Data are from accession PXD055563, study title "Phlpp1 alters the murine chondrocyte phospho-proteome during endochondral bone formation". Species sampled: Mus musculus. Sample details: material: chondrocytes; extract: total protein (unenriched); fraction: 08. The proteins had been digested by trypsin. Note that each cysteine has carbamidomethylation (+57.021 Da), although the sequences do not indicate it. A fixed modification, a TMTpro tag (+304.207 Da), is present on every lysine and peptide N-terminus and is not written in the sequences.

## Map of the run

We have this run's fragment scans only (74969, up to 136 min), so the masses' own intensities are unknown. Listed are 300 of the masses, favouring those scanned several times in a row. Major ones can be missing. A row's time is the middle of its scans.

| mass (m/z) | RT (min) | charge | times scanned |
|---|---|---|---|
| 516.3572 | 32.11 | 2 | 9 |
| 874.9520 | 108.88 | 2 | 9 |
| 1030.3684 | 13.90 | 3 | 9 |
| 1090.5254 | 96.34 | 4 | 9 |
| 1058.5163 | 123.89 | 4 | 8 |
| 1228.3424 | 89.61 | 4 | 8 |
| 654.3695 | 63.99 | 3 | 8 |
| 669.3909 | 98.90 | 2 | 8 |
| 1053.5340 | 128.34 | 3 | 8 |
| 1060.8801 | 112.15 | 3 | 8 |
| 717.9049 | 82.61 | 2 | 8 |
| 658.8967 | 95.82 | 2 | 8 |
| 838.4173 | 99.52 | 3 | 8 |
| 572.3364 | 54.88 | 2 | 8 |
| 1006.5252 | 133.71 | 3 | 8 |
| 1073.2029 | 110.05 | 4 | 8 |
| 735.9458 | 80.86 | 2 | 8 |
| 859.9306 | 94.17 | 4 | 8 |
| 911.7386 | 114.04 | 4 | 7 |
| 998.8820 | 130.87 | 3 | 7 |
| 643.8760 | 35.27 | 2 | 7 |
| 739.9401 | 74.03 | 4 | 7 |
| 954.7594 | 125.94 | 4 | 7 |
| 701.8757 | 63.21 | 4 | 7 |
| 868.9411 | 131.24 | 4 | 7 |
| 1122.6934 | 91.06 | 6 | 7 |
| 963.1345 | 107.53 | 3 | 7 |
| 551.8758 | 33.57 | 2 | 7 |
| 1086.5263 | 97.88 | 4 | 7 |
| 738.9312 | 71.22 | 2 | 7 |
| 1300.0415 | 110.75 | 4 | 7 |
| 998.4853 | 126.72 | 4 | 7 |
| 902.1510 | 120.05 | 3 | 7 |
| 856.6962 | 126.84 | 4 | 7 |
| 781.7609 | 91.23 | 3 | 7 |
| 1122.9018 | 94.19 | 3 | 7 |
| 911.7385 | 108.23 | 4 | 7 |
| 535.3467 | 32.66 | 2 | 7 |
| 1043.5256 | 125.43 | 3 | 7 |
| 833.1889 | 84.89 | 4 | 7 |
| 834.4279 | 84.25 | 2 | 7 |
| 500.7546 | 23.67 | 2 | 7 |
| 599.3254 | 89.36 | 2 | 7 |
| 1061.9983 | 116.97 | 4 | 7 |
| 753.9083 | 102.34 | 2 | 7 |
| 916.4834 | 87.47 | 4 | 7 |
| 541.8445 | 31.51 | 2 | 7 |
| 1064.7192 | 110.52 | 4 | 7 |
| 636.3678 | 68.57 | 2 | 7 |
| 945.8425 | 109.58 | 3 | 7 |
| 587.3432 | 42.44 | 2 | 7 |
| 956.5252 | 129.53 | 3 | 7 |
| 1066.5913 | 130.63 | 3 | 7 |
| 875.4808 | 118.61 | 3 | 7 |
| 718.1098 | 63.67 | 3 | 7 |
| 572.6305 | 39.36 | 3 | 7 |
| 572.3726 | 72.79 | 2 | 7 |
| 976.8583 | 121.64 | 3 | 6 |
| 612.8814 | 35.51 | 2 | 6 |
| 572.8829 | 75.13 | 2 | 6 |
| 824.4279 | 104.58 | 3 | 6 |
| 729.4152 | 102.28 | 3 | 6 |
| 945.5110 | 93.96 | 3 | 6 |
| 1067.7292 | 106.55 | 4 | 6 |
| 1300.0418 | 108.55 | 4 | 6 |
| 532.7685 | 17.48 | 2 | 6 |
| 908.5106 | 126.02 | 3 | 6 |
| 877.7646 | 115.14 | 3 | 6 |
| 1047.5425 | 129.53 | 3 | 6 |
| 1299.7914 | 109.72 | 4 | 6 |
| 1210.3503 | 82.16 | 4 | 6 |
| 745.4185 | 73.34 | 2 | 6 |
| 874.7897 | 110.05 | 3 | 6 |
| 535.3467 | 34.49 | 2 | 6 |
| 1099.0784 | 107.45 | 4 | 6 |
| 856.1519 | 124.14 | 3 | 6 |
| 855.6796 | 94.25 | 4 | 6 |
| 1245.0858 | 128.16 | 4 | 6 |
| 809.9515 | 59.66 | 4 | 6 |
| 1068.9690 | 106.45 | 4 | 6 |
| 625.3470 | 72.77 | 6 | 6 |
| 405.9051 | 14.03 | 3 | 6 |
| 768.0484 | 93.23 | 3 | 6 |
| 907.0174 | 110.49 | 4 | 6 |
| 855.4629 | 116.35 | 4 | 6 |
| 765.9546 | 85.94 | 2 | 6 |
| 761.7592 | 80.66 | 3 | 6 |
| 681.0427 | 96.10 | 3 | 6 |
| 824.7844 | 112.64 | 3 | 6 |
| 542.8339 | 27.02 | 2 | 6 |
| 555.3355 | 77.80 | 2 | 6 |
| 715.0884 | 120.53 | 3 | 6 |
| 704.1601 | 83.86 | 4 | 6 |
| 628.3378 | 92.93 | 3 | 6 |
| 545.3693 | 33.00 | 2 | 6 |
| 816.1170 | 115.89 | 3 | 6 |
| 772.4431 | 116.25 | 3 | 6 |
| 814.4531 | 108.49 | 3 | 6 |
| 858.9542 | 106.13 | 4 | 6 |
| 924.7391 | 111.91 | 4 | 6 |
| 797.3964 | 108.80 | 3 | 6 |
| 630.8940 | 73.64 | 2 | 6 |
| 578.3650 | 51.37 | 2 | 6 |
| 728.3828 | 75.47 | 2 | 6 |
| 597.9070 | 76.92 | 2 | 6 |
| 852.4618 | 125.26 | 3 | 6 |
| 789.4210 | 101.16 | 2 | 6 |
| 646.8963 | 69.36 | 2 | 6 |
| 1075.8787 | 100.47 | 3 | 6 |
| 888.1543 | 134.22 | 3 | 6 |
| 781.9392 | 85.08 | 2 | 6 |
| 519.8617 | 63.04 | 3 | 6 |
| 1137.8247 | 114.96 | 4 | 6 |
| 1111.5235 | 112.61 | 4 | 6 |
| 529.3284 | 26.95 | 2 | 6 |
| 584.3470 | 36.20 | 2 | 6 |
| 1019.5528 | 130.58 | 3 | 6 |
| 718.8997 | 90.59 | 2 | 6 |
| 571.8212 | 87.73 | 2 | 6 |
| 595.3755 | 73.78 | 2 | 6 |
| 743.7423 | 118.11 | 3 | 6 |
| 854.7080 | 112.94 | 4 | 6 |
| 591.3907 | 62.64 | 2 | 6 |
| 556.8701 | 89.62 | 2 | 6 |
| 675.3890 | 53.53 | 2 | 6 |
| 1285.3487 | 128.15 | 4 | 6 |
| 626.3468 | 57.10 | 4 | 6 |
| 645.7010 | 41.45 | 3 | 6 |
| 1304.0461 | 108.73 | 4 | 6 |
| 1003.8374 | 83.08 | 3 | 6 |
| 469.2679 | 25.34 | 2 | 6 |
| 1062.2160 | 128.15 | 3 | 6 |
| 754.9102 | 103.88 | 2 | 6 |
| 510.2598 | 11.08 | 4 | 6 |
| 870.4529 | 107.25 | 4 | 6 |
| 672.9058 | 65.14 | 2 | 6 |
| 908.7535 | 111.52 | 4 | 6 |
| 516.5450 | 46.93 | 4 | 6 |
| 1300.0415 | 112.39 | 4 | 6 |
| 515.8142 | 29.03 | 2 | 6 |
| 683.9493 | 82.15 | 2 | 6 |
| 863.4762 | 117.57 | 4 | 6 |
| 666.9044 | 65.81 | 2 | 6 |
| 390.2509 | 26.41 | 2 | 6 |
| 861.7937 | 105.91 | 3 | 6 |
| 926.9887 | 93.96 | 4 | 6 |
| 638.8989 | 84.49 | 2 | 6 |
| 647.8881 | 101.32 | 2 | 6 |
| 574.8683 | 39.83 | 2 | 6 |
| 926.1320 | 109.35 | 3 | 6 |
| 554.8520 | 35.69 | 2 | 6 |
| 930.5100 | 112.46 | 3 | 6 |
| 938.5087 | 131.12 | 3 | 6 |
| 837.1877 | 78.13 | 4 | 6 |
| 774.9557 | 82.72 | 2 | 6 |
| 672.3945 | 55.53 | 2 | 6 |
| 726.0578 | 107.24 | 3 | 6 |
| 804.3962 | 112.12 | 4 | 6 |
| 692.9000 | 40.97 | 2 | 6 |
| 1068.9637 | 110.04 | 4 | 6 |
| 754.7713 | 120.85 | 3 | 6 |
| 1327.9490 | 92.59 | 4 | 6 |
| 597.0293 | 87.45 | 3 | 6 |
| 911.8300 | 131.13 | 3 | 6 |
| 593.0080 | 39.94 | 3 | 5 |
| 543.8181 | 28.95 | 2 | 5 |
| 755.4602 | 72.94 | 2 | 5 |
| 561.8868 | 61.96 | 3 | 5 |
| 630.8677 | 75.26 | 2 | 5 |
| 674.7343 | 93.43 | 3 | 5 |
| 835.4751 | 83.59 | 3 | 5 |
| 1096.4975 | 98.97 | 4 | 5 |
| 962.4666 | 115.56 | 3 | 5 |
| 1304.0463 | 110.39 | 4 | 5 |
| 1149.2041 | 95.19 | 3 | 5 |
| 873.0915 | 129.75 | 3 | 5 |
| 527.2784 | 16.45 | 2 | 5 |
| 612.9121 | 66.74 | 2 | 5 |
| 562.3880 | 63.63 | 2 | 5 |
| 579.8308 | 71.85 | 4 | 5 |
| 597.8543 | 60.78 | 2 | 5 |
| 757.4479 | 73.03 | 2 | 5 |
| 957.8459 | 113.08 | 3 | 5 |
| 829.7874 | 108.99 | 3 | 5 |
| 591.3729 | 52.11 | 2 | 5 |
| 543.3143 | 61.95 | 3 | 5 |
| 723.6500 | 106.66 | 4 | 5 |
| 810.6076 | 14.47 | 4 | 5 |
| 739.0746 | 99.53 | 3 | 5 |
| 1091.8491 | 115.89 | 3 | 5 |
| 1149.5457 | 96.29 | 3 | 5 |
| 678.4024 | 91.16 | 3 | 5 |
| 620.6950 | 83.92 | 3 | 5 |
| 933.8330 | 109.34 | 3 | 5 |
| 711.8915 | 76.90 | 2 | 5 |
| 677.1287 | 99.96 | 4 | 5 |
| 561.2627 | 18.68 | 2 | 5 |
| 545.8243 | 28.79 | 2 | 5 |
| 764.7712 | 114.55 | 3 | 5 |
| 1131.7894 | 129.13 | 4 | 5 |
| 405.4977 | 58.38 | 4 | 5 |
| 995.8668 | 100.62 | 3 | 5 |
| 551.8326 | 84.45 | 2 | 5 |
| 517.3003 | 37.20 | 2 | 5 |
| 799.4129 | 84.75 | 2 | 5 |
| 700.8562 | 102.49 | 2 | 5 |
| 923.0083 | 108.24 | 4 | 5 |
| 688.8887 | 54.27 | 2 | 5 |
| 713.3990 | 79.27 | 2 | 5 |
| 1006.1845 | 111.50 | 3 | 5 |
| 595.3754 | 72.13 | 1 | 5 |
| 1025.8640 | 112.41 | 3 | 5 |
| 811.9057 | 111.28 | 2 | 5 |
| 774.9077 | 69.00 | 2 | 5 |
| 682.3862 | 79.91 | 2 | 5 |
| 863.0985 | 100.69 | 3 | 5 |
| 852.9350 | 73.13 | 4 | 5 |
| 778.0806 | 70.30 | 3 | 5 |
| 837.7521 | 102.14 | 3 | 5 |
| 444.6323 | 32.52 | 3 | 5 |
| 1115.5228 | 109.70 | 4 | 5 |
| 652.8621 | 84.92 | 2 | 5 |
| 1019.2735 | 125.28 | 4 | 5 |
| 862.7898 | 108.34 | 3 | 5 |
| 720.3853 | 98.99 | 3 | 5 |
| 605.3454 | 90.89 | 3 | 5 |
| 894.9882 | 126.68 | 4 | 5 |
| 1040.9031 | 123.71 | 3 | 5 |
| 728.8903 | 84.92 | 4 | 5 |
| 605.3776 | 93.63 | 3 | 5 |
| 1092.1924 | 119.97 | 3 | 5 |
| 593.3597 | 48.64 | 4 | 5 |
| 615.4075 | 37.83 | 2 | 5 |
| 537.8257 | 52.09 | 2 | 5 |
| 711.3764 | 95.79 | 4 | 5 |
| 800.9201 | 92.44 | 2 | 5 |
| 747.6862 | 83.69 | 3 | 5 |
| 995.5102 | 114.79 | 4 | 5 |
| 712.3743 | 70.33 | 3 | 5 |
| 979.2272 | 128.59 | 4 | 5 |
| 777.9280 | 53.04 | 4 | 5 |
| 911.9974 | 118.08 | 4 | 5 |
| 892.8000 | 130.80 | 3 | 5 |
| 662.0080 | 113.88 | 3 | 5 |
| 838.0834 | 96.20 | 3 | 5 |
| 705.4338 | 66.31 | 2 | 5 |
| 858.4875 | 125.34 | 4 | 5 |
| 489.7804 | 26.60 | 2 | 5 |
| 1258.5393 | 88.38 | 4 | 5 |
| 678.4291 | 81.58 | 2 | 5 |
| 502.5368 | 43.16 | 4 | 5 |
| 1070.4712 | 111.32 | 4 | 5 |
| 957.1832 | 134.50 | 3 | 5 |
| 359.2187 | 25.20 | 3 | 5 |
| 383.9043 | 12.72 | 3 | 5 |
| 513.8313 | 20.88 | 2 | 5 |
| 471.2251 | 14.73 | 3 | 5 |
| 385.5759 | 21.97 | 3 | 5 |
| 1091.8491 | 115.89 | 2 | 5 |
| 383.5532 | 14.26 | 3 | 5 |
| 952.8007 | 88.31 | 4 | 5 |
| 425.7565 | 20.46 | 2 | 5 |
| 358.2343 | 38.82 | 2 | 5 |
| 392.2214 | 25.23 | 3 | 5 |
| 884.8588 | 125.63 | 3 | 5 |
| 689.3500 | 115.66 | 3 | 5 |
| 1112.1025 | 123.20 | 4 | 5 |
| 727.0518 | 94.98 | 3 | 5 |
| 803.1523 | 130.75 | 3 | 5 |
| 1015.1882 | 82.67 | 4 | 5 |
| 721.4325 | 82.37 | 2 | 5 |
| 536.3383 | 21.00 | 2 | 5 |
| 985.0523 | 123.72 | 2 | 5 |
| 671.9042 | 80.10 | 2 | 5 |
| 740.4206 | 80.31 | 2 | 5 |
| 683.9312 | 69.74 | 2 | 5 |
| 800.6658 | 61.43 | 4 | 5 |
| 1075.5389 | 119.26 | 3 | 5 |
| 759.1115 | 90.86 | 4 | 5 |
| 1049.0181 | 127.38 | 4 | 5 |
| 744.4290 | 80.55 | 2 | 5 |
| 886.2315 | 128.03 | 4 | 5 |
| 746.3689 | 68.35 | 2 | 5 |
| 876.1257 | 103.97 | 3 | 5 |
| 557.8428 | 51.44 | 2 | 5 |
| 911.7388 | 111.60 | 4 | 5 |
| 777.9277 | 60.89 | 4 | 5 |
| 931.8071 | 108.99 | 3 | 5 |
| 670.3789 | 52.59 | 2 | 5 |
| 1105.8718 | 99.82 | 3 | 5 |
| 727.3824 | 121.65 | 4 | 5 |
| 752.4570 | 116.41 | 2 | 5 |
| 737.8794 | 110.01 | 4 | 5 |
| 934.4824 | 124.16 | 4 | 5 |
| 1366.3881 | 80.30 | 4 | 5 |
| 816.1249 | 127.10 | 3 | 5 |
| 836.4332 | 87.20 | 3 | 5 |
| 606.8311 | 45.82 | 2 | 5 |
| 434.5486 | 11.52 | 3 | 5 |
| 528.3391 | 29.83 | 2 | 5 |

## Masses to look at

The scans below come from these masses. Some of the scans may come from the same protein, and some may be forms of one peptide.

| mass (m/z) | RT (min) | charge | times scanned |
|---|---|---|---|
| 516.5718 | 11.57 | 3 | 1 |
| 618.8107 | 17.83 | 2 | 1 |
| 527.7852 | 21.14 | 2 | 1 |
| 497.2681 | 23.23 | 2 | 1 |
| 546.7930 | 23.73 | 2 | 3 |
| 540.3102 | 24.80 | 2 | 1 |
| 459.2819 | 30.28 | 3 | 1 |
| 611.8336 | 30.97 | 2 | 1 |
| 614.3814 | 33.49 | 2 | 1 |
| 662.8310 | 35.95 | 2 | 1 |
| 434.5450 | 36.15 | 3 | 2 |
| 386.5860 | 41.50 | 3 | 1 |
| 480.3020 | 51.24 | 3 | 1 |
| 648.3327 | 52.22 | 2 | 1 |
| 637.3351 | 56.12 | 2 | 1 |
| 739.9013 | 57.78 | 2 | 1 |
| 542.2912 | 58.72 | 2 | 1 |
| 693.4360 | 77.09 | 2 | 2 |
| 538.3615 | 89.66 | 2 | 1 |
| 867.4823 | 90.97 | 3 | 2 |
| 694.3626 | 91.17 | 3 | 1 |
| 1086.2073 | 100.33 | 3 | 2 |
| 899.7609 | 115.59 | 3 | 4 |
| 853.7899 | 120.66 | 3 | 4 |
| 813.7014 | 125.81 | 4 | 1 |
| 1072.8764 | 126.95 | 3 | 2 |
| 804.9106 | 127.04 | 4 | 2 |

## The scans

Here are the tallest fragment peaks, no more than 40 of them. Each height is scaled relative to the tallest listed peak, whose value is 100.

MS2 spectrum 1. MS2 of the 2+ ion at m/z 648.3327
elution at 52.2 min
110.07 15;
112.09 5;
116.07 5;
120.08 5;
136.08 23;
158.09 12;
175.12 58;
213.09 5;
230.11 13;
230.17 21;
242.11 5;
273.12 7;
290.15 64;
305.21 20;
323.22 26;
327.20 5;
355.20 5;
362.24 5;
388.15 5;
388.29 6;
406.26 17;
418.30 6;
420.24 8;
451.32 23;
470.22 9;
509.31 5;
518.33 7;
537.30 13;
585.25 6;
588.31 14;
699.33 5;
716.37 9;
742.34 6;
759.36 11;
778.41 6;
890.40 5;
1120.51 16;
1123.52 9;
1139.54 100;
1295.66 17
Assignments: 175.12 (y1), 290.15 (y2), 759.36 (y7), 890.40 (y8), 406.26 (b1), 537.30 (b2), 778.41 (b5), 158.09 (y1-NH3), 273.12 (y2-NH3), 388.15 (y3-NH3), 742.34 (y7-NH3), 509.31 (a2), 1295.66 (precursor), 242.11 (int PSG), 355.20 (int PSGL), 470.22 (int PSGLD), 585.25 (int PSGLDD), 112.09 (imm(R-NH3)), 305.21 (intact tag)
Hits: {"TMPSGLDDR": "99%"}
Protein: Dedicator of cytokinesis protein 1 (Dock1, Q8BUR4)

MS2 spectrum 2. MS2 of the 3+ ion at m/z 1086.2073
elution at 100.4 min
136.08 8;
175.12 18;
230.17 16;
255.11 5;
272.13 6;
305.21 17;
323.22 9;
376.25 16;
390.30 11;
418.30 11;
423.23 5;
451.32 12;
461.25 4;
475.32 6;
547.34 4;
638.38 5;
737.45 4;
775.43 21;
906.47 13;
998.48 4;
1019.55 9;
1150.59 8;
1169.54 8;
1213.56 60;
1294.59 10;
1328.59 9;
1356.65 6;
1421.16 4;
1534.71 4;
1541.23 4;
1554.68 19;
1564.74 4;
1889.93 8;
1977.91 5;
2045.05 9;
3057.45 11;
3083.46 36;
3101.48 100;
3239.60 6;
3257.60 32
Assignments: 175.12 (y1), 461.25 (y4), 1213.56 (y11), 1328.59 (y12), 1554.68 (y14), 418.30 (b1), 547.34 (b2), 775.43 (b4), 906.47 (b5), 1019.55 (b6), 1150.59 (b7), 272.13 (y2-NH3), 390.30 (a1), 136.08 (imm(Y)), 305.21 (intact tag)
Hits: {"LENNMLMLPSVRPEDAGTYVCTATNR": "90%"}
Protein: Basement membrane-specific heparan sulfate proteoglycan core protein (Hspg2, Q05793)

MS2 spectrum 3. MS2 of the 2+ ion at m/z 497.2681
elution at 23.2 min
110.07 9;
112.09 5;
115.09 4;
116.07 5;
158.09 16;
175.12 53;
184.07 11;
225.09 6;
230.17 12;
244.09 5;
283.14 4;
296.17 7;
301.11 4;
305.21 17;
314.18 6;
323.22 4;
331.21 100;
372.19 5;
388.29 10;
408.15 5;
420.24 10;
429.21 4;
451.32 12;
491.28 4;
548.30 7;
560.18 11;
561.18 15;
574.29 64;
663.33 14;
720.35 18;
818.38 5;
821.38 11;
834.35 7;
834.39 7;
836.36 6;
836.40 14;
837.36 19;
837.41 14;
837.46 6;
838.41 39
Assignments: 175.12 (y1), 331.21 (y3), 574.29 (y6), 420.24 (b1), 491.28 (b2), 548.30 (b3), 663.33 (b4), 720.35 (b5), 158.09 (y1-NH3), 314.18 (y3-NH3), 429.21 (y4-NH3), 244.09 (int AGD), 301.11 (int AGDG), 112.09 (imm(R-NH3)), 305.21 (intact tag)
Hits: {"DAGDGVR": "99%"}
Protein: Protrudin (Zfyve27, Q3TXX3)

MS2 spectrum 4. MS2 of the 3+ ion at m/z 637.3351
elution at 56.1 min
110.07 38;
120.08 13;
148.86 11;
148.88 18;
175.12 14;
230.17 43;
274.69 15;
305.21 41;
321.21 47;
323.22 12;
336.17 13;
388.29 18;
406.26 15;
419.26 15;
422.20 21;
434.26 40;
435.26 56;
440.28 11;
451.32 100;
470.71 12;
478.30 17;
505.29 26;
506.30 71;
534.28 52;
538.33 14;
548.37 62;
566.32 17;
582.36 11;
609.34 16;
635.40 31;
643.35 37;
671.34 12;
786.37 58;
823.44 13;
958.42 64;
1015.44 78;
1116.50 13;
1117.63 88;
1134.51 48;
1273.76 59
Assignments: 451.32 (y1), 548.37 (y2), 274.69 (y2²⁺), 635.40 (y3), 419.26 (b1), 534.28 (b2), 671.34 (b3), 336.17 (b3²⁺), 786.37 (b4), 422.20 (b5²⁺), 958.42 (b6), 1015.44 (b7), 470.71 (b6-H2O²⁺), 643.35 (a3), 110.07 (imm(H)), 120.08 (imm(F)), 305.21 (intact tag)
Hits: {"NDHN[Deamidated]GDGFISPK": "99%"}
Protein: Peptidyl-prolyl cis-trans isomerase FKBP7 (Fkbp7, O54998)

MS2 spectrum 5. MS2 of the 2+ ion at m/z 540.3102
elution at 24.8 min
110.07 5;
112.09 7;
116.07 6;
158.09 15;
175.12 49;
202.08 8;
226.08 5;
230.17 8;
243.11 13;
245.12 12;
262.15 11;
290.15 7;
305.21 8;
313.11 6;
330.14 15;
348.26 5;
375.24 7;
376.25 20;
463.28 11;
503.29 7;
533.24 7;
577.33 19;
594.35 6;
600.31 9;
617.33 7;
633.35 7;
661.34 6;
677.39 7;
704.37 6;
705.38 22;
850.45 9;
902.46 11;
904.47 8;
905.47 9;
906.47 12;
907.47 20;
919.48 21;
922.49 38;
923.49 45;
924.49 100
Assignments: 175.12 (y1), 262.15 (y2), 375.24 (y3), 503.29 (y4), 617.33 (y5), 704.37 (y6), 376.25 (b1), 463.28 (b2), 577.33 (b3), 705.38 (b4), 158.09 (y1-NH3), 245.12 (y2-NH3), 600.31 (y5-NH3), 348.26 (a1), 677.39 (a4), 330.14 (int SNQ), 112.09 (imm(R-NH3)), 305.21 (intact tag)
Hits: {"ASNQISR": "99%"}
Protein: Lysosomal enzyme trafficking factor (Lyset, Q8BH26)

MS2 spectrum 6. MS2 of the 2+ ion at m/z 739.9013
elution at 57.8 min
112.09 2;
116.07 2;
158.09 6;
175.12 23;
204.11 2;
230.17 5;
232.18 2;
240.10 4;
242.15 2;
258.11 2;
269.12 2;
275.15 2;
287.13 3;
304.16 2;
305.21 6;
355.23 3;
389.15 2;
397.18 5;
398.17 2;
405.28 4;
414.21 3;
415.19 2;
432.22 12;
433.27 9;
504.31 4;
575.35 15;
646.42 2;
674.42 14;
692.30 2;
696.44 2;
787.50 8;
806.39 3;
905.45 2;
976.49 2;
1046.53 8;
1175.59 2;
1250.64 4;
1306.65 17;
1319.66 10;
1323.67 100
Assignments: 175.12 (y1), 304.16 (y2), 432.22 (y3), 692.30 (y5), 1046.53 (y9), 433.27 (b1), 504.31 (b2), 575.35 (b3), 674.42 (b4), 787.50 (b5), 158.09 (y1-NH3), 287.13 (y2-NH3), 414.21 (y3-H2O), 415.19 (y3-NH3), 405.28 (a1), 646.42 (a4), 242.15 (int AAV), 355.23 (int AAVL), 389.15 (int MEQ), 112.09 (imm(R-NH3)), 305.21 (intact tag)
Hits: {"QAAVLMEQER": "99%"}
Protein: Splicing factor 3B subunit 2 (Sf3b2, Q3UJB0)

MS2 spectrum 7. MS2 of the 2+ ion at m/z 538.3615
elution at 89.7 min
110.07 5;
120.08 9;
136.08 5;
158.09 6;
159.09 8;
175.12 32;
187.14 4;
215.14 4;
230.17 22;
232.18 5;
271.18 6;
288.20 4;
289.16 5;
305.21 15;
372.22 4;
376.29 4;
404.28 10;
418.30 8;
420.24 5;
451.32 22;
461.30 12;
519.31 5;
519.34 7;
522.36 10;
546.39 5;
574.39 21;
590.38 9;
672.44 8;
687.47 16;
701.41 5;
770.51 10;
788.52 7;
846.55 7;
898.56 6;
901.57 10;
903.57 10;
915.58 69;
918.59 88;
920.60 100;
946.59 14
Assignments: 175.12 (y1), 288.20 (y2), 672.44 (y6), 404.28 (b1), 461.30 (b2), 574.39 (b3), 687.47 (b4), 788.52 (b5), 158.09 (y1-NH3), 271.18 (y2-NH3), 372.22 (y3-NH3), 770.51 (b5-H2O), 376.29 (a1), 546.39 (a3), 305.21 (intact tag)
Hits: {"VGILTLR": "99%"}
Protein: THO complex subunit 5 homolog (Thoc5, Q8BKT7)

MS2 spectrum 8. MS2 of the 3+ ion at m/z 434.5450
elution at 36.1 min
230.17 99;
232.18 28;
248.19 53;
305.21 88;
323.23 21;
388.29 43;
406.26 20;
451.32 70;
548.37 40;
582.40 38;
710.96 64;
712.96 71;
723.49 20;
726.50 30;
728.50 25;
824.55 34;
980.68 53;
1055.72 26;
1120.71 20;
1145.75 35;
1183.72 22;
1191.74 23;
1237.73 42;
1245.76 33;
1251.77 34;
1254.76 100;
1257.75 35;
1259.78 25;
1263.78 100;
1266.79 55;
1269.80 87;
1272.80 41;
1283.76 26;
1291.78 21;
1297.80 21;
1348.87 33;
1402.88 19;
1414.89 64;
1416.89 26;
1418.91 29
Assignments: nothing assigned
Hits: unidentified

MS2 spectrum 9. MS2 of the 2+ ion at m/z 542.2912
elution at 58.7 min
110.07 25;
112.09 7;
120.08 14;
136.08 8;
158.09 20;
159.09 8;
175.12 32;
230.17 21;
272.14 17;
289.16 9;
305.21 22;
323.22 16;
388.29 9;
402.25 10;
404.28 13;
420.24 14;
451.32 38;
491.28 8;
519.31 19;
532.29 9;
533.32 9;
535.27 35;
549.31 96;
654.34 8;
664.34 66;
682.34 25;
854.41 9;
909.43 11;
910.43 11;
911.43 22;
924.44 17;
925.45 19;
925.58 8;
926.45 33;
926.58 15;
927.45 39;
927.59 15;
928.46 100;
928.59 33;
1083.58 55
Assignments: 175.12 (y1), 289.16 (y3), 402.25 (y4), 549.31 (y5), 664.34 (y6), 420.24 (b1), 535.27 (b2), 682.34 (b3), 158.09 (y1-NH3), 272.14 (y3-NH3), 532.29 (y5-NH3), 654.34 (a3), 1083.58 (precursor), 112.09 (imm(R-NH3)), 120.08 (imm(F)), 305.21 (intact tag)
Hits: {"DDFLGGR": "99%"}
Protein: Eukaryotic translation initiation factor 4H (Eif4h, Q9WUK2)

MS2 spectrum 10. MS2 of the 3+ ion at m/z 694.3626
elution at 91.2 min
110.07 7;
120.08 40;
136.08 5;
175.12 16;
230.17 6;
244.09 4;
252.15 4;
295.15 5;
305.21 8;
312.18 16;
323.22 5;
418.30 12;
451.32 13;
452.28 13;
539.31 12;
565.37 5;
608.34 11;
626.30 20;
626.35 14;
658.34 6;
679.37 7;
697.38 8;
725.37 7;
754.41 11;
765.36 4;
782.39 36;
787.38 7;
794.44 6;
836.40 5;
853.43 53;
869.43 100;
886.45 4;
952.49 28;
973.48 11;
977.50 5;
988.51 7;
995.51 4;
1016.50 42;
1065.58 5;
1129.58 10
Assignments: 175.12 (y1), 312.18 (y2), 626.30 (y5), 725.37 (y6), 782.39 (y7), 853.43 (y8), 952.49 (y9), 1065.58 (y10), 452.28 (b1), 539.31 (b2), 626.35 (b3), 697.38 (b4), 754.41 (b5), 869.43 (b6), 1016.50 (b7), 1129.58 (b8), 295.15 (y2-NH3), 765.36 (y7-NH3), 836.40 (y8-NH3), 608.34 (b3-H2O), 679.37 (b4-H2O), 988.51 (a7), 244.09 (int AGD), 110.07 (imm(H)), 120.08 (imm(F)), 305.21 (intact tag)
Hits: {"FSSAGDFLVAGVGQEHR": "99%"}
Protein: U3 small nucleolar RNA-interacting protein 2 (Rrp9, Q91WM3)

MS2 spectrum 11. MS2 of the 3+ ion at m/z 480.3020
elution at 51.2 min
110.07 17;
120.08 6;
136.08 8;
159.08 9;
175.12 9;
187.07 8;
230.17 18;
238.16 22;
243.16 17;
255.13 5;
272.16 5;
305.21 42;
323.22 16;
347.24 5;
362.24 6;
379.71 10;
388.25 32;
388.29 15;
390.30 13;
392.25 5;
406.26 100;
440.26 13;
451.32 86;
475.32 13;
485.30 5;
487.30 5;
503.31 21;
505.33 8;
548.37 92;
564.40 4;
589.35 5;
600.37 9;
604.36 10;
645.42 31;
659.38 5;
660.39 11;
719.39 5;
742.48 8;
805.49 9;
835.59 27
Assignments: 451.32 (y1), 548.37 (y2), 645.42 (y3), 742.48 (y4), 406.26 (b1), 503.31 (b2), 600.37 (b3), 485.30 (b2-H2O), 475.32 (a2), 305.21 (intact tag)
Hits: {"TPPPPPPK": "99%"}
Protein: Dedicator of cytokinesis protein 1 (Dock1, Q8BUR4) (or a close relative)

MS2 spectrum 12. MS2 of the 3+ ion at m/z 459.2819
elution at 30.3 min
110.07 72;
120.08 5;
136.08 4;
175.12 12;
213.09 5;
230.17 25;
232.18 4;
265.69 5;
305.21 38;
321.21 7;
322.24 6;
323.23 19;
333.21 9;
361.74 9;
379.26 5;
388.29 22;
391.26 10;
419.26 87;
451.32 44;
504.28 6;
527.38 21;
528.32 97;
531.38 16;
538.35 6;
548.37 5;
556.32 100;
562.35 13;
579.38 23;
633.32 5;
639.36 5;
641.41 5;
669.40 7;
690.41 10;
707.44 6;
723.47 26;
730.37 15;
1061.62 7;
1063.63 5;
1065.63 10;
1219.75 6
Assignments: 451.32 (y1), 579.38 (y2), 419.26 (b1), 556.32 (b2), 562.35 (y2-NH3), 391.26 (a1), 528.32 (a2), 110.07 (imm(H)), 305.21 (intact tag)
Hits: {"NHGALQK": "90%"}
Protein: Dehydrodolichyl diphosphate synthase complex subunit Dhdds (Dhdds, Q99KU1)

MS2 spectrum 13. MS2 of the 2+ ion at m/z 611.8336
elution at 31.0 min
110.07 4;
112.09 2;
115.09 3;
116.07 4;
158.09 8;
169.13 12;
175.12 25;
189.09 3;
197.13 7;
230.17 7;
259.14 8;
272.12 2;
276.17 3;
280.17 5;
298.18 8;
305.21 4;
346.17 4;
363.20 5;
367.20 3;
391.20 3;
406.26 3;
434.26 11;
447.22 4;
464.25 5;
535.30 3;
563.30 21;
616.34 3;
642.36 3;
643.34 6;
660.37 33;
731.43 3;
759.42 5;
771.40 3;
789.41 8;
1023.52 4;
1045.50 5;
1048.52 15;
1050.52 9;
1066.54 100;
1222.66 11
Assignments: 175.12 (y1), 276.17 (y2), 363.20 (y3), 464.25 (y4), 660.37 (y6), 789.41 (y7), 434.26 (b1), 563.30 (b2), 759.42 (b4), 158.09 (y1-NH3), 259.14 (y2-NH3), 346.17 (y3-NH3), 447.22 (y4-NH3), 642.36 (y6-H2O), 643.34 (y6-NH3), 771.40 (y7-H2O), 406.26 (a1), 535.30 (a2), 731.43 (a4), 1222.66 (precursor), 169.13 (int PV-CO), 189.09 (int TS), 197.13 (int PV), 280.17 (int PVT-H2O), 298.18 (int PVT), 112.09 (imm(R-NH3)), 305.21 (intact tag)
Hits: {"EEPVTSTR": "99%"}
Protein: RNA polymerase II-associated protein 1 (Rpap1, Q80TE0)

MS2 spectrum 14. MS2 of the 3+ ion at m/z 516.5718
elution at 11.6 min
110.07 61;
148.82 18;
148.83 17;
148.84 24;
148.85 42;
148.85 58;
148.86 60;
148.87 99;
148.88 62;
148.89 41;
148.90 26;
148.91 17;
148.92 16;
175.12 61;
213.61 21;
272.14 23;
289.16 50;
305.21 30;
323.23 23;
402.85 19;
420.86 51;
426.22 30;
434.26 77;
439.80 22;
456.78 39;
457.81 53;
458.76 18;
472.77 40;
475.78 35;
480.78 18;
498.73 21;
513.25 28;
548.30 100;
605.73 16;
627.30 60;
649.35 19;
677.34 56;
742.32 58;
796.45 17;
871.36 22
Assignments: 175.12 (y1), 289.16 (y2), 426.22 (y3), 213.61 (y3²⁺), 513.25 (y4), 627.30 (y5), 742.32 (y6), 871.36 (y7), 434.26 (b1), 548.30 (b2), 677.34 (b3), 272.14 (y2-NH3), 649.35 (a3), 110.07 (imm(H)), 305.21 (intact tag)
Hits: {"ENEEDNSHNR": "99%"}
Protein: Glycylpeptide N-tetradecanoyltransferase 1 (Nmt1, O70310)

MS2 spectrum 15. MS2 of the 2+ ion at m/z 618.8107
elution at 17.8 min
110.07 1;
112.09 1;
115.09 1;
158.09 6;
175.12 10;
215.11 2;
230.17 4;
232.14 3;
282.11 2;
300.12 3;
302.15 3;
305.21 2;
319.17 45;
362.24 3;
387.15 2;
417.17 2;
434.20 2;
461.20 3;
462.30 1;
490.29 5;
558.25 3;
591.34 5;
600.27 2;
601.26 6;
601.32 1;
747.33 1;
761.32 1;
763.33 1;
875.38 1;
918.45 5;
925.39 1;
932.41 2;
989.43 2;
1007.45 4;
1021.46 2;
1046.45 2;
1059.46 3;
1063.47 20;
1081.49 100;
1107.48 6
Assignments: 175.12 (y1), 232.14 (y2), 319.17 (y3), 434.20 (y4), 747.33 (y7), 875.38 (y8), 362.24 (b1), 490.29 (b2), 918.45 (b6), 158.09 (y1-NH3), 215.11 (y2-NH3), 302.15 (y3-NH3), 417.17 (y4-NH3), 600.27 (y6-H2O), 601.26 (y6-NH3), 462.30 (a2), 591.34 (a3), 282.11 (int PSD-H2O), 300.12 (int PSD), 387.15 (int PSDS), 112.09 (imm(R-NH3)), 305.21 (intact tag)
Hits: {"GQEPSDSGR": "99%"}
Protein: Late secretory pathway protein AVL9 homolog (Avl9, Q80U56)

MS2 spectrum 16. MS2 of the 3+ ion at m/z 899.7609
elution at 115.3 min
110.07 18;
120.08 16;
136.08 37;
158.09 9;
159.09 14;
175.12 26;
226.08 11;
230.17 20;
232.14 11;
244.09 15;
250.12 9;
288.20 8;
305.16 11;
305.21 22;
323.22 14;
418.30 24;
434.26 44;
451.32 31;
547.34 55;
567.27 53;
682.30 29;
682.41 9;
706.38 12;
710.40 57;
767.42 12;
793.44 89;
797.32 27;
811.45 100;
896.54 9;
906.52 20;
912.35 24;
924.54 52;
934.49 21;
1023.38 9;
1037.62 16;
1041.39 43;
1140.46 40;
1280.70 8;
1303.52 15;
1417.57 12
Assignments: 175.12 (y1), 567.27 (y4), 682.30 (y5), 797.32 (y6), 912.35 (y7), 1041.39 (y8), 1140.46 (y9), 1303.52 (y10), 1417.57 (y11), 434.26 (b1), 547.34 (b2), 710.40 (b3), 811.45 (b4), 924.54 (b5), 1037.62 (b6), 1280.70 (b8), 158.09 (y1-NH3), 305.16 (y2-NH3), 1023.38 (y8-H2O), 793.44 (b4-H2O), 906.52 (b5-H2O), 682.41 (a3), 896.54 (a5), 226.08 (int NE-H2O), 244.09 (int NE), 120.08 (imm(F)), 136.08 (imm(Y)), 305.21 (intact tag)
Hits: {"ELYTLLNENYVEDDDNMFR": "99%"}
Protein: Glycylpeptide N-tetradecanoyltransferase 1 (Nmt1, O70310) (or a close relative)

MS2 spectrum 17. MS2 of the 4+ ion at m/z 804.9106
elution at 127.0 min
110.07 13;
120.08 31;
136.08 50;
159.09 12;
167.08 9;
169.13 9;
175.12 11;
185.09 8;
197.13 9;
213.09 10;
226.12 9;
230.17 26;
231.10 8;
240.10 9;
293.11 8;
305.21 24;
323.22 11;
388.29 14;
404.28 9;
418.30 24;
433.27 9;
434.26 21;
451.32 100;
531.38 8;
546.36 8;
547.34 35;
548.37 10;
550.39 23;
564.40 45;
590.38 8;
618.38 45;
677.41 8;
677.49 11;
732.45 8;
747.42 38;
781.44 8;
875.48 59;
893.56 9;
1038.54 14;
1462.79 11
Assignments: 451.32 (y1), 564.40 (y2), 677.49 (y3), 893.56 (y5), 434.26 (b1), 547.34 (b2), 618.38 (b3), 747.42 (b4), 875.48 (b5), 1038.54 (b6), 590.38 (a3), 213.09 (int ET-H2O), 231.10 (int ET), 293.11 (int YE), 120.08 (imm(F)), 136.08 (imm(Y)), 305.21 (intact tag)
Hits: {"ELAEQYETEMFDYEQLSELLK": "99%"}
Protein: Dedicator of cytokinesis protein 1 (Dock1, Q8BUR4)

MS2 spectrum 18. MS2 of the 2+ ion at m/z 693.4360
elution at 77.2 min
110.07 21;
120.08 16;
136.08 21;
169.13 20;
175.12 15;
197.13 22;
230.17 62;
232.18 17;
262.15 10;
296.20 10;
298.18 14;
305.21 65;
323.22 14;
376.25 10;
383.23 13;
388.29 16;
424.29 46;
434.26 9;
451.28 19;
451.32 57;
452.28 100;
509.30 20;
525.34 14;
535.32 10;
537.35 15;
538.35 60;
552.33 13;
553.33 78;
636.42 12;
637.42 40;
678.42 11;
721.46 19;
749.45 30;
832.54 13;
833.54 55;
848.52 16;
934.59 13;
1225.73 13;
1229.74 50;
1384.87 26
Assignments: 451.32 (y1), 538.35 (y2), 637.42 (y3), 833.54 (y5), 934.59 (y6), 452.28 (b1), 553.33 (b2), 749.45 (b4), 848.52 (b5), 535.32 (b2-H2O), 424.29 (a1), 525.34 (a2), 721.46 (a4), 169.13 (int PV-CO), 197.13 (int PV), 296.20 (int PVV), 298.18 (int TPV), 383.23 (int PVVS), 120.08 (imm(F)), 305.21 (intact tag)
Hits: {"FTPVVSK": "99%"}
Protein: Zyxin (Zyx, Q62523)

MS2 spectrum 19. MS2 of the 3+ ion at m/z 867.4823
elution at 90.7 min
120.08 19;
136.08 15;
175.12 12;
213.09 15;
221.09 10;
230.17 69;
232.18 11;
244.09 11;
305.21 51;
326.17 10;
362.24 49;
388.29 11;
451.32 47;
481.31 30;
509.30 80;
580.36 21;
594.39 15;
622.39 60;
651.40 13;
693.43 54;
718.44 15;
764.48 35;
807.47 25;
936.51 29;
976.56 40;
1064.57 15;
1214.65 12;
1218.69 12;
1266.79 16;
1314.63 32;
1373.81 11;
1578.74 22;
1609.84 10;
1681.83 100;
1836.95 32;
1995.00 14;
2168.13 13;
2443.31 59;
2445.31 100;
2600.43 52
Assignments: 451.32 (y1), 580.36 (y2), 651.40 (y3), 764.48 (y4), 976.56 (y6), 1373.81 (y10), 362.24 (b1), 509.30 (b2), 622.39 (b3), 693.43 (b4), 807.47 (b5), 936.51 (b6), 1064.57 (b7), 1836.95 (b14), 481.31 (a2), 594.39 (a3), 2600.43 (precursor), 213.09 (int PD), 221.09 (int YG), 244.09 (int NE), 326.17 (int PDL), 120.08 (imm(F)), 136.08 (imm(Y)), 305.21 (intact tag)
Hits: {"GFLANEQYGALRPDLAEK": "99%"}
Protein: 5'(3')-deoxyribonucleotidase, cytosolic type (Nt5c, Q9JM14)

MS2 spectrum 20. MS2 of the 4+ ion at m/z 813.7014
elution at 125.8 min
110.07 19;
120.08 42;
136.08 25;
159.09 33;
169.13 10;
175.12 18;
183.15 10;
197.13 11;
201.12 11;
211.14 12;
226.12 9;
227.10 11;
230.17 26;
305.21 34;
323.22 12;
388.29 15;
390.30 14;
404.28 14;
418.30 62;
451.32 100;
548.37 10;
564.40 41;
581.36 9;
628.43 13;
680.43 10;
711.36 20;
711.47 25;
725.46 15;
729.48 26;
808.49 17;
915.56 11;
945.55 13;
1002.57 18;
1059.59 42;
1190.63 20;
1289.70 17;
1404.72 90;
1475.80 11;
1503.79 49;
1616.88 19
Assignments: 451.32 (y1), 564.40 (y2), 581.36 (b2), 680.43 (b3), 808.49 (b4), 945.55 (b5), 1059.59 (b6), 1190.63 (b7), 1289.70 (b8), 1404.72 (b9), 1503.79 (b10), 1616.88 (b11), 1475.80 (a10), 201.12 (int VT), 110.07 (imm(H)), 136.08 (imm(Y)), 305.21 (intact tag)
Hits: {"YLVQHNMVDVLVTTAGGVEEDLIK": "98%"}
Protein: Deoxyhypusine synthase (Dhps, Q3TXU5)

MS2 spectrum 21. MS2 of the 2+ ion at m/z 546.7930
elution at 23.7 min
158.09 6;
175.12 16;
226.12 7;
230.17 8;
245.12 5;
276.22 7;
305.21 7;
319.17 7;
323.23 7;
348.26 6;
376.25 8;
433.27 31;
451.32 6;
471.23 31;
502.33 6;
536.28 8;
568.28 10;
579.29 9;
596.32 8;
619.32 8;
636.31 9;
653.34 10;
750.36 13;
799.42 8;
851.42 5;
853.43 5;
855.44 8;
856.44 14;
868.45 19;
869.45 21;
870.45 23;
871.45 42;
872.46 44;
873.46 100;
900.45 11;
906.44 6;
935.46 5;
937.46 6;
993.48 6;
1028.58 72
Assignments: 175.12 (y1), 319.17 (y3), 376.25 (b1), 433.27 (b2), 158.09 (y1-NH3), 245.12 (y2-NH3), 596.32 (y6-CH4SO), 653.34 (y7-CH4SO), 900.45 (b7-H2O), 348.26 (a1), 502.33 (a3), 305.21 (intact tag)
Hits: {"AGPPM[Oxidation]GSR": "95%"}
Protein: Eukaryotic translation initiation factor 4H (Eif4h, Q9WUK2)

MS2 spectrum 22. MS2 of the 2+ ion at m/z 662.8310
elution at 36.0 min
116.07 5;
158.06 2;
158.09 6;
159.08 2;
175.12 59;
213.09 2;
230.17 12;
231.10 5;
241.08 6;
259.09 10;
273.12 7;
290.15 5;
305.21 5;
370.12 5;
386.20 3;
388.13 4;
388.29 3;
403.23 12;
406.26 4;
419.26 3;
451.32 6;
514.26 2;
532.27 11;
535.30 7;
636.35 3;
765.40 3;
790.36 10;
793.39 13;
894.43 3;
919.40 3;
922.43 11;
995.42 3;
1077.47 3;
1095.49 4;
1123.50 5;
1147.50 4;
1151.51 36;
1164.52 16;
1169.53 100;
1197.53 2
Assignments: 175.12 (y1), 290.15 (y2), 403.23 (y3), 532.27 (y4), 790.36 (y6), 919.40 (y7), 406.26 (b1), 535.30 (b2), 793.39 (b4), 922.43 (b5), 158.09 (y1-NH3), 273.12 (y2-NH3), 386.20 (y3-NH3), 514.26 (y4-H2O), 636.35 (a3), 765.40 (a4), 894.43 (a5), 370.12 (int EEE-H2O), 388.13 (int EEE), 305.21 (intact tag)
Hits: {"TEEEEIDR": "99%"}
Protein: Splicing factor 3B subunit 2 (Sf3b2, Q3UJB0)

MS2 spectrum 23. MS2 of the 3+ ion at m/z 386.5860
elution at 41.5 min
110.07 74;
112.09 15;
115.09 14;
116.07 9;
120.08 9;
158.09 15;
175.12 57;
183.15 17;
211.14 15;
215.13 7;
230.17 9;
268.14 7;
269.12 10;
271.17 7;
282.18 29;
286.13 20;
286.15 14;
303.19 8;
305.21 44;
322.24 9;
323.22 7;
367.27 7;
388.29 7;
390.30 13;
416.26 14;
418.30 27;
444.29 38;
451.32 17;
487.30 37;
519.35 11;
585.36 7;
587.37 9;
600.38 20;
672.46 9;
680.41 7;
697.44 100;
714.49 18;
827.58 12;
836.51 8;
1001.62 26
Assignments: 175.12 (y1), 416.26 (y3), 487.30 (y4), 600.38 (y5), 697.44 (y6), 158.09 (y1-NH3), 286.15 (y2-NH3), 680.41 (y6-NH3), 271.17 (b2-NH3²⁺), 282.18 (int PLA), 112.09 (imm(R-NH3)), 305.21 (intact tag)
Hits: {"RPLALQR": "98%"}
Protein: U3 small nucleolar RNA-interacting protein 2 (Rrp9, Q91WM3)

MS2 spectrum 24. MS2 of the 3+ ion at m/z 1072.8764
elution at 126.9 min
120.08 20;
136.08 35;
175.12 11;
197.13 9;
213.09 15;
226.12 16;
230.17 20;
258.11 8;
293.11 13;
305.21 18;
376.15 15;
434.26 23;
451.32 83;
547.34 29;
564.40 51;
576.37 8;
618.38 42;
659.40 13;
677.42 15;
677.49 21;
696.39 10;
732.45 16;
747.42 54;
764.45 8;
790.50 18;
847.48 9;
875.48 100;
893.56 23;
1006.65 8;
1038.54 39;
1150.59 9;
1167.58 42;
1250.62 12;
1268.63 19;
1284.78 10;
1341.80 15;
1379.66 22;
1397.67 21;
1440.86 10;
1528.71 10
The same neutral mass as scan 17, at another charge and at about the same time. The peaks in common include scan 17's b3, b4, b5, b6, y1, y2, y3 and y5.
Assignments: 451.32 (y1), 564.40 (y2), 677.49 (y3), 893.56 (y5), 1006.65 (y6), 434.26 (b1), 547.34 (b2), 618.38 (b3), 747.42 (b4), 875.48 (b5), 1038.54 (b6), 1167.58 (b7), 1268.63 (b8), 1397.67 (b9), 1528.71 (b10), 1250.62 (b8-H2O), 1379.66 (b9-H2O), 847.48 (a5), 258.11 (int EQ), 293.11 (int YE), 120.08 (imm(F)), 136.08 (imm(Y)), 305.21 (intact tag)
Hits: {"ELAEQYETEMFDYEQLSELLK": "99%"}
Protein: Dedicator of cytokinesis protein 1 (Dock1, Q8BUR4)

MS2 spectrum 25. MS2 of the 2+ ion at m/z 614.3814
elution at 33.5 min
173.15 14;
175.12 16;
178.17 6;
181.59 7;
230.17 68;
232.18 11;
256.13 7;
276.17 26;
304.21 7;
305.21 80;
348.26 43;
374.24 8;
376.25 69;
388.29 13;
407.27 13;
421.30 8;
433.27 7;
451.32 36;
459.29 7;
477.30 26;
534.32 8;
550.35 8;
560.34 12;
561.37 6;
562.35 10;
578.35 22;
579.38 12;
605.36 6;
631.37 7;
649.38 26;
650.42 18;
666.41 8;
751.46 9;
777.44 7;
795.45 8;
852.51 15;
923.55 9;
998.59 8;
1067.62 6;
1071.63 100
Assignments: 451.32 (y1), 579.38 (y3), 666.41 (y4), 852.51 (y6), 376.25 (b1), 562.35 (b3), 649.38 (b4), 777.44 (b6), 561.37 (y3-H2O), 631.37 (b4-H2O), 348.26 (a1), 305.21 (intact tag)
Hits: {"ASVSGAK": "80%"}
Protein: Kinesin-like protein KIF18A (Kif18a, Q91WD7), if the peptide is right

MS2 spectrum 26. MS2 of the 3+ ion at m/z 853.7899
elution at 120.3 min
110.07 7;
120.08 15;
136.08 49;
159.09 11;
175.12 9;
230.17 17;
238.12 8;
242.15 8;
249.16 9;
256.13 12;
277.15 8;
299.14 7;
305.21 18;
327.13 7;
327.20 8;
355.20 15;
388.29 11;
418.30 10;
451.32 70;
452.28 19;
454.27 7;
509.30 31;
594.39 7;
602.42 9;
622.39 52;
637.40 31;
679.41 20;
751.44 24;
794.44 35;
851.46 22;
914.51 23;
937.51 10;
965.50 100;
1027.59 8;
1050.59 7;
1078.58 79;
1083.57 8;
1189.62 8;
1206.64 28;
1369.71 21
Assignments: 451.32 (y1), 637.40 (y2), 751.44 (y3), 914.51 (y4), 1027.59 (y5), 452.28 (b1), 509.30 (b2), 622.39 (b3), 679.41 (b4), 794.44 (b5), 851.46 (b6), 965.50 (b7), 1078.58 (b8), 1206.64 (b9), 1369.71 (b10), 1189.62 (b9-NH3), 594.39 (a3), 937.51 (a7), 1050.59 (a8), 242.15 (int LQ), 249.16 (int YL-CO), 277.15 (int YL), 299.14 (int YY-CO), 327.13 (int YY), 120.08 (imm(F)), 136.08 (imm(Y)), 159.09 (imm(W)), 305.21 (intact tag)
Hits: {"FGIGDGNLQYYLYNWK": "99%"}
Protein: Glycylpeptide N-tetradecanoyltransferase 1 (Nmt1, O70310)

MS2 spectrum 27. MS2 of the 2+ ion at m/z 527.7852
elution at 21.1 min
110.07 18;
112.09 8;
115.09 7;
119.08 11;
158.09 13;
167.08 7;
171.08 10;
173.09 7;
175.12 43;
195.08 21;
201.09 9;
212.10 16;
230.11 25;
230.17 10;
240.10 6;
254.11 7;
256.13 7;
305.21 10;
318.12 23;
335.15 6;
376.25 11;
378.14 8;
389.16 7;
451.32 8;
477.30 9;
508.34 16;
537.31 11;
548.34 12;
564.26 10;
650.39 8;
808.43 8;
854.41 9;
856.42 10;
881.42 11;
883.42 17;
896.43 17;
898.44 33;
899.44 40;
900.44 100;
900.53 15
Assignments: 175.12 (y1), 335.15 (y2), 376.25 (b1), 477.30 (b2), 548.34 (b3), 158.09 (y1-NH3), 318.12 (y2-NH3), 389.16 (y3-NH3), 112.09 (imm(R-NH3)), 305.21 (intact tag)
Hits: {"ATATACR": "98%"}
Protein: Basement membrane-specific heparan sulfate proteoglycan core protein (Hspg2, Q05793)

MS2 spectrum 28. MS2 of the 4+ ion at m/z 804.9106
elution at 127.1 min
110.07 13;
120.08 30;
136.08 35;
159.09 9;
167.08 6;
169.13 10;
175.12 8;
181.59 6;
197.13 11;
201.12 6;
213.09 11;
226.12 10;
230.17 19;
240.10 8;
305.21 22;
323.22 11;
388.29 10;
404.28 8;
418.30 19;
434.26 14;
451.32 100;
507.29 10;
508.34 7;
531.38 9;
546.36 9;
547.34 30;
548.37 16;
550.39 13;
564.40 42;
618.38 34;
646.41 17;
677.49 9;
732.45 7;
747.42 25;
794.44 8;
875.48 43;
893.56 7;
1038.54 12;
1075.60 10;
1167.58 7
Same precursor as scan 17 and at about the same time. Recurring here: scan 17's b3, b4, b5, b6, y1, y2, y3 and y5.
Assignments: 451.32 (y1), 564.40 (y2), 677.49 (y3), 893.56 (y5), 434.26 (b1), 547.34 (b2), 618.38 (b3), 747.42 (b4), 875.48 (b5), 1038.54 (b6), 1167.58 (b7), 201.12 (int LS), 120.08 (imm(F)), 136.08 (imm(Y)), 305.21 (intact tag)
Hits: {"ELAEQYETEMFDYEQLSELLK": "99%"}
Protein: Dedicator of cytokinesis protein 1 (Dock1, Q8BUR4)

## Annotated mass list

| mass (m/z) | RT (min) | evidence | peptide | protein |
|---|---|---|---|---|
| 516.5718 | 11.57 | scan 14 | ENEEDNSHNR | Nmt1 |
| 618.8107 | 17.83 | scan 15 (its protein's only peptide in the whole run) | GQEPSDSGR | Avl9 (rests on one peptide) |
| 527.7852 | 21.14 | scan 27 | ATATACR | Hspg2 |
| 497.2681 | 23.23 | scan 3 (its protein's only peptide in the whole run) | DAGDGVR | Zfyve27 (rests on one peptide) |
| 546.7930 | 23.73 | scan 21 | AGPPM[Oxidation]GSR | Eif4h |
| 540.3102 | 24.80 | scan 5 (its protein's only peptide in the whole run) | ASNQISR | Lyset (rests on one peptide) |
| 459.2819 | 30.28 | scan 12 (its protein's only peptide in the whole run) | NHGALQK | Dhdds (rests on one peptide) |
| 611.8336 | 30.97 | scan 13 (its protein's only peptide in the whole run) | EEPVTSTR | Rpap1 (rests on one peptide) |
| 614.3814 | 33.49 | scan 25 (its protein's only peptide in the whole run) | ASVSGAK (uncertain) | Kif18a, if the peptide is right (rests on one peptide) |
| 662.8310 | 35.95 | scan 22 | TEEEEIDR | Sf3b2 |
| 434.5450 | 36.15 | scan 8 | unknown | - |
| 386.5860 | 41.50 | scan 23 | RPLALQR | Rrp9 |
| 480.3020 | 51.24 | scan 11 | TPPPPPPK | Dock1 (or a close relative) |
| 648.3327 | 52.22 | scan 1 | TMPSGLDDR | Dock1 |
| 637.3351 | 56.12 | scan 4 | NDHN[Deamidated]GDGFISPK | Fkbp7 |
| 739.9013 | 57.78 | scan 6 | QAAVLMEQER | Sf3b2 |
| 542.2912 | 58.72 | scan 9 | DDFLGGR | Eif4h |
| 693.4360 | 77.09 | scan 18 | FTPVVSK | Zyx |
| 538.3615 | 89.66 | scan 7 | VGILTLR | Thoc5 |
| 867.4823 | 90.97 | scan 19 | GFLANEQYGALRPDLAEK | Nt5c |
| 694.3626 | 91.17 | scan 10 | FSSAGDFLVAGVGQEHR | Rrp9 |
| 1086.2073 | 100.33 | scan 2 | LENNMLMLPSVRPEDAGTYVCTATNR | Hspg2 |
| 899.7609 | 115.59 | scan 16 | ELYTLLNENYVEDDDNMFR | Nmt1 (or a close relative) |
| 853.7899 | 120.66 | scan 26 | FGIGDGNLQYYLYNWK | Nmt1 |
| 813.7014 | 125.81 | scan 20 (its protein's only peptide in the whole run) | YLVQHNMVDVLVTTAGGVEEDLIK | Dhps (rests on one peptide) |
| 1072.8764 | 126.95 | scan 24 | ELAEQYETEMFDYEQLSELLK | Dock1 |
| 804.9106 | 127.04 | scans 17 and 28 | ELAEQYETEMFDYEQLSELLK | Dock1 |

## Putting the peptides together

- Scans 1, 11, 17, 24 and 28: 3 peptides of Dedicator of cytokinesis protein 1 (Dock1, Q8BUR4). These scans cover residues 1299-1319, 1616-1624 and 1844-1851 of its 1865 residues. 1 of the peptides could also come from a close relative.
- Scans 2 and 27: 2 peptides of Basement membrane-specific heparan sulfate proteoglycan core protein (Hspg2, Q05793). These scans cover residues 806-812 and 2942-2967 of its 3707 residues.
- Scans 6 and 22: 2 peptides of Splicing factor 3B subunit 2 (Sf3b2, Q3UJB0). These scans cover residues 166-175 and 681-688 of its 878 residues.
- Scans 9 and 21: 2 peptides of Eukaryotic translation initiation factor 4H (Eif4h, Q9WUK2). These scans cover residues 160-166 and 176-183 of its 248 residues.
- Scans 10 and 23: 2 peptides of U3 small nucleolar RNA-interacting protein 2 (Rrp9, Q91WM3). These scans cover residues 356-362 and 429-445 of its 475 residues.
- Scans 14, 16 and 26: 3 peptides of Glycylpeptide N-tetradecanoyltransferase 1 (Nmt1, O70310). These scans cover residues 34-43, 171-189 and 467-482 of its 496 residues. 1 of the peptides could also come from a close relative.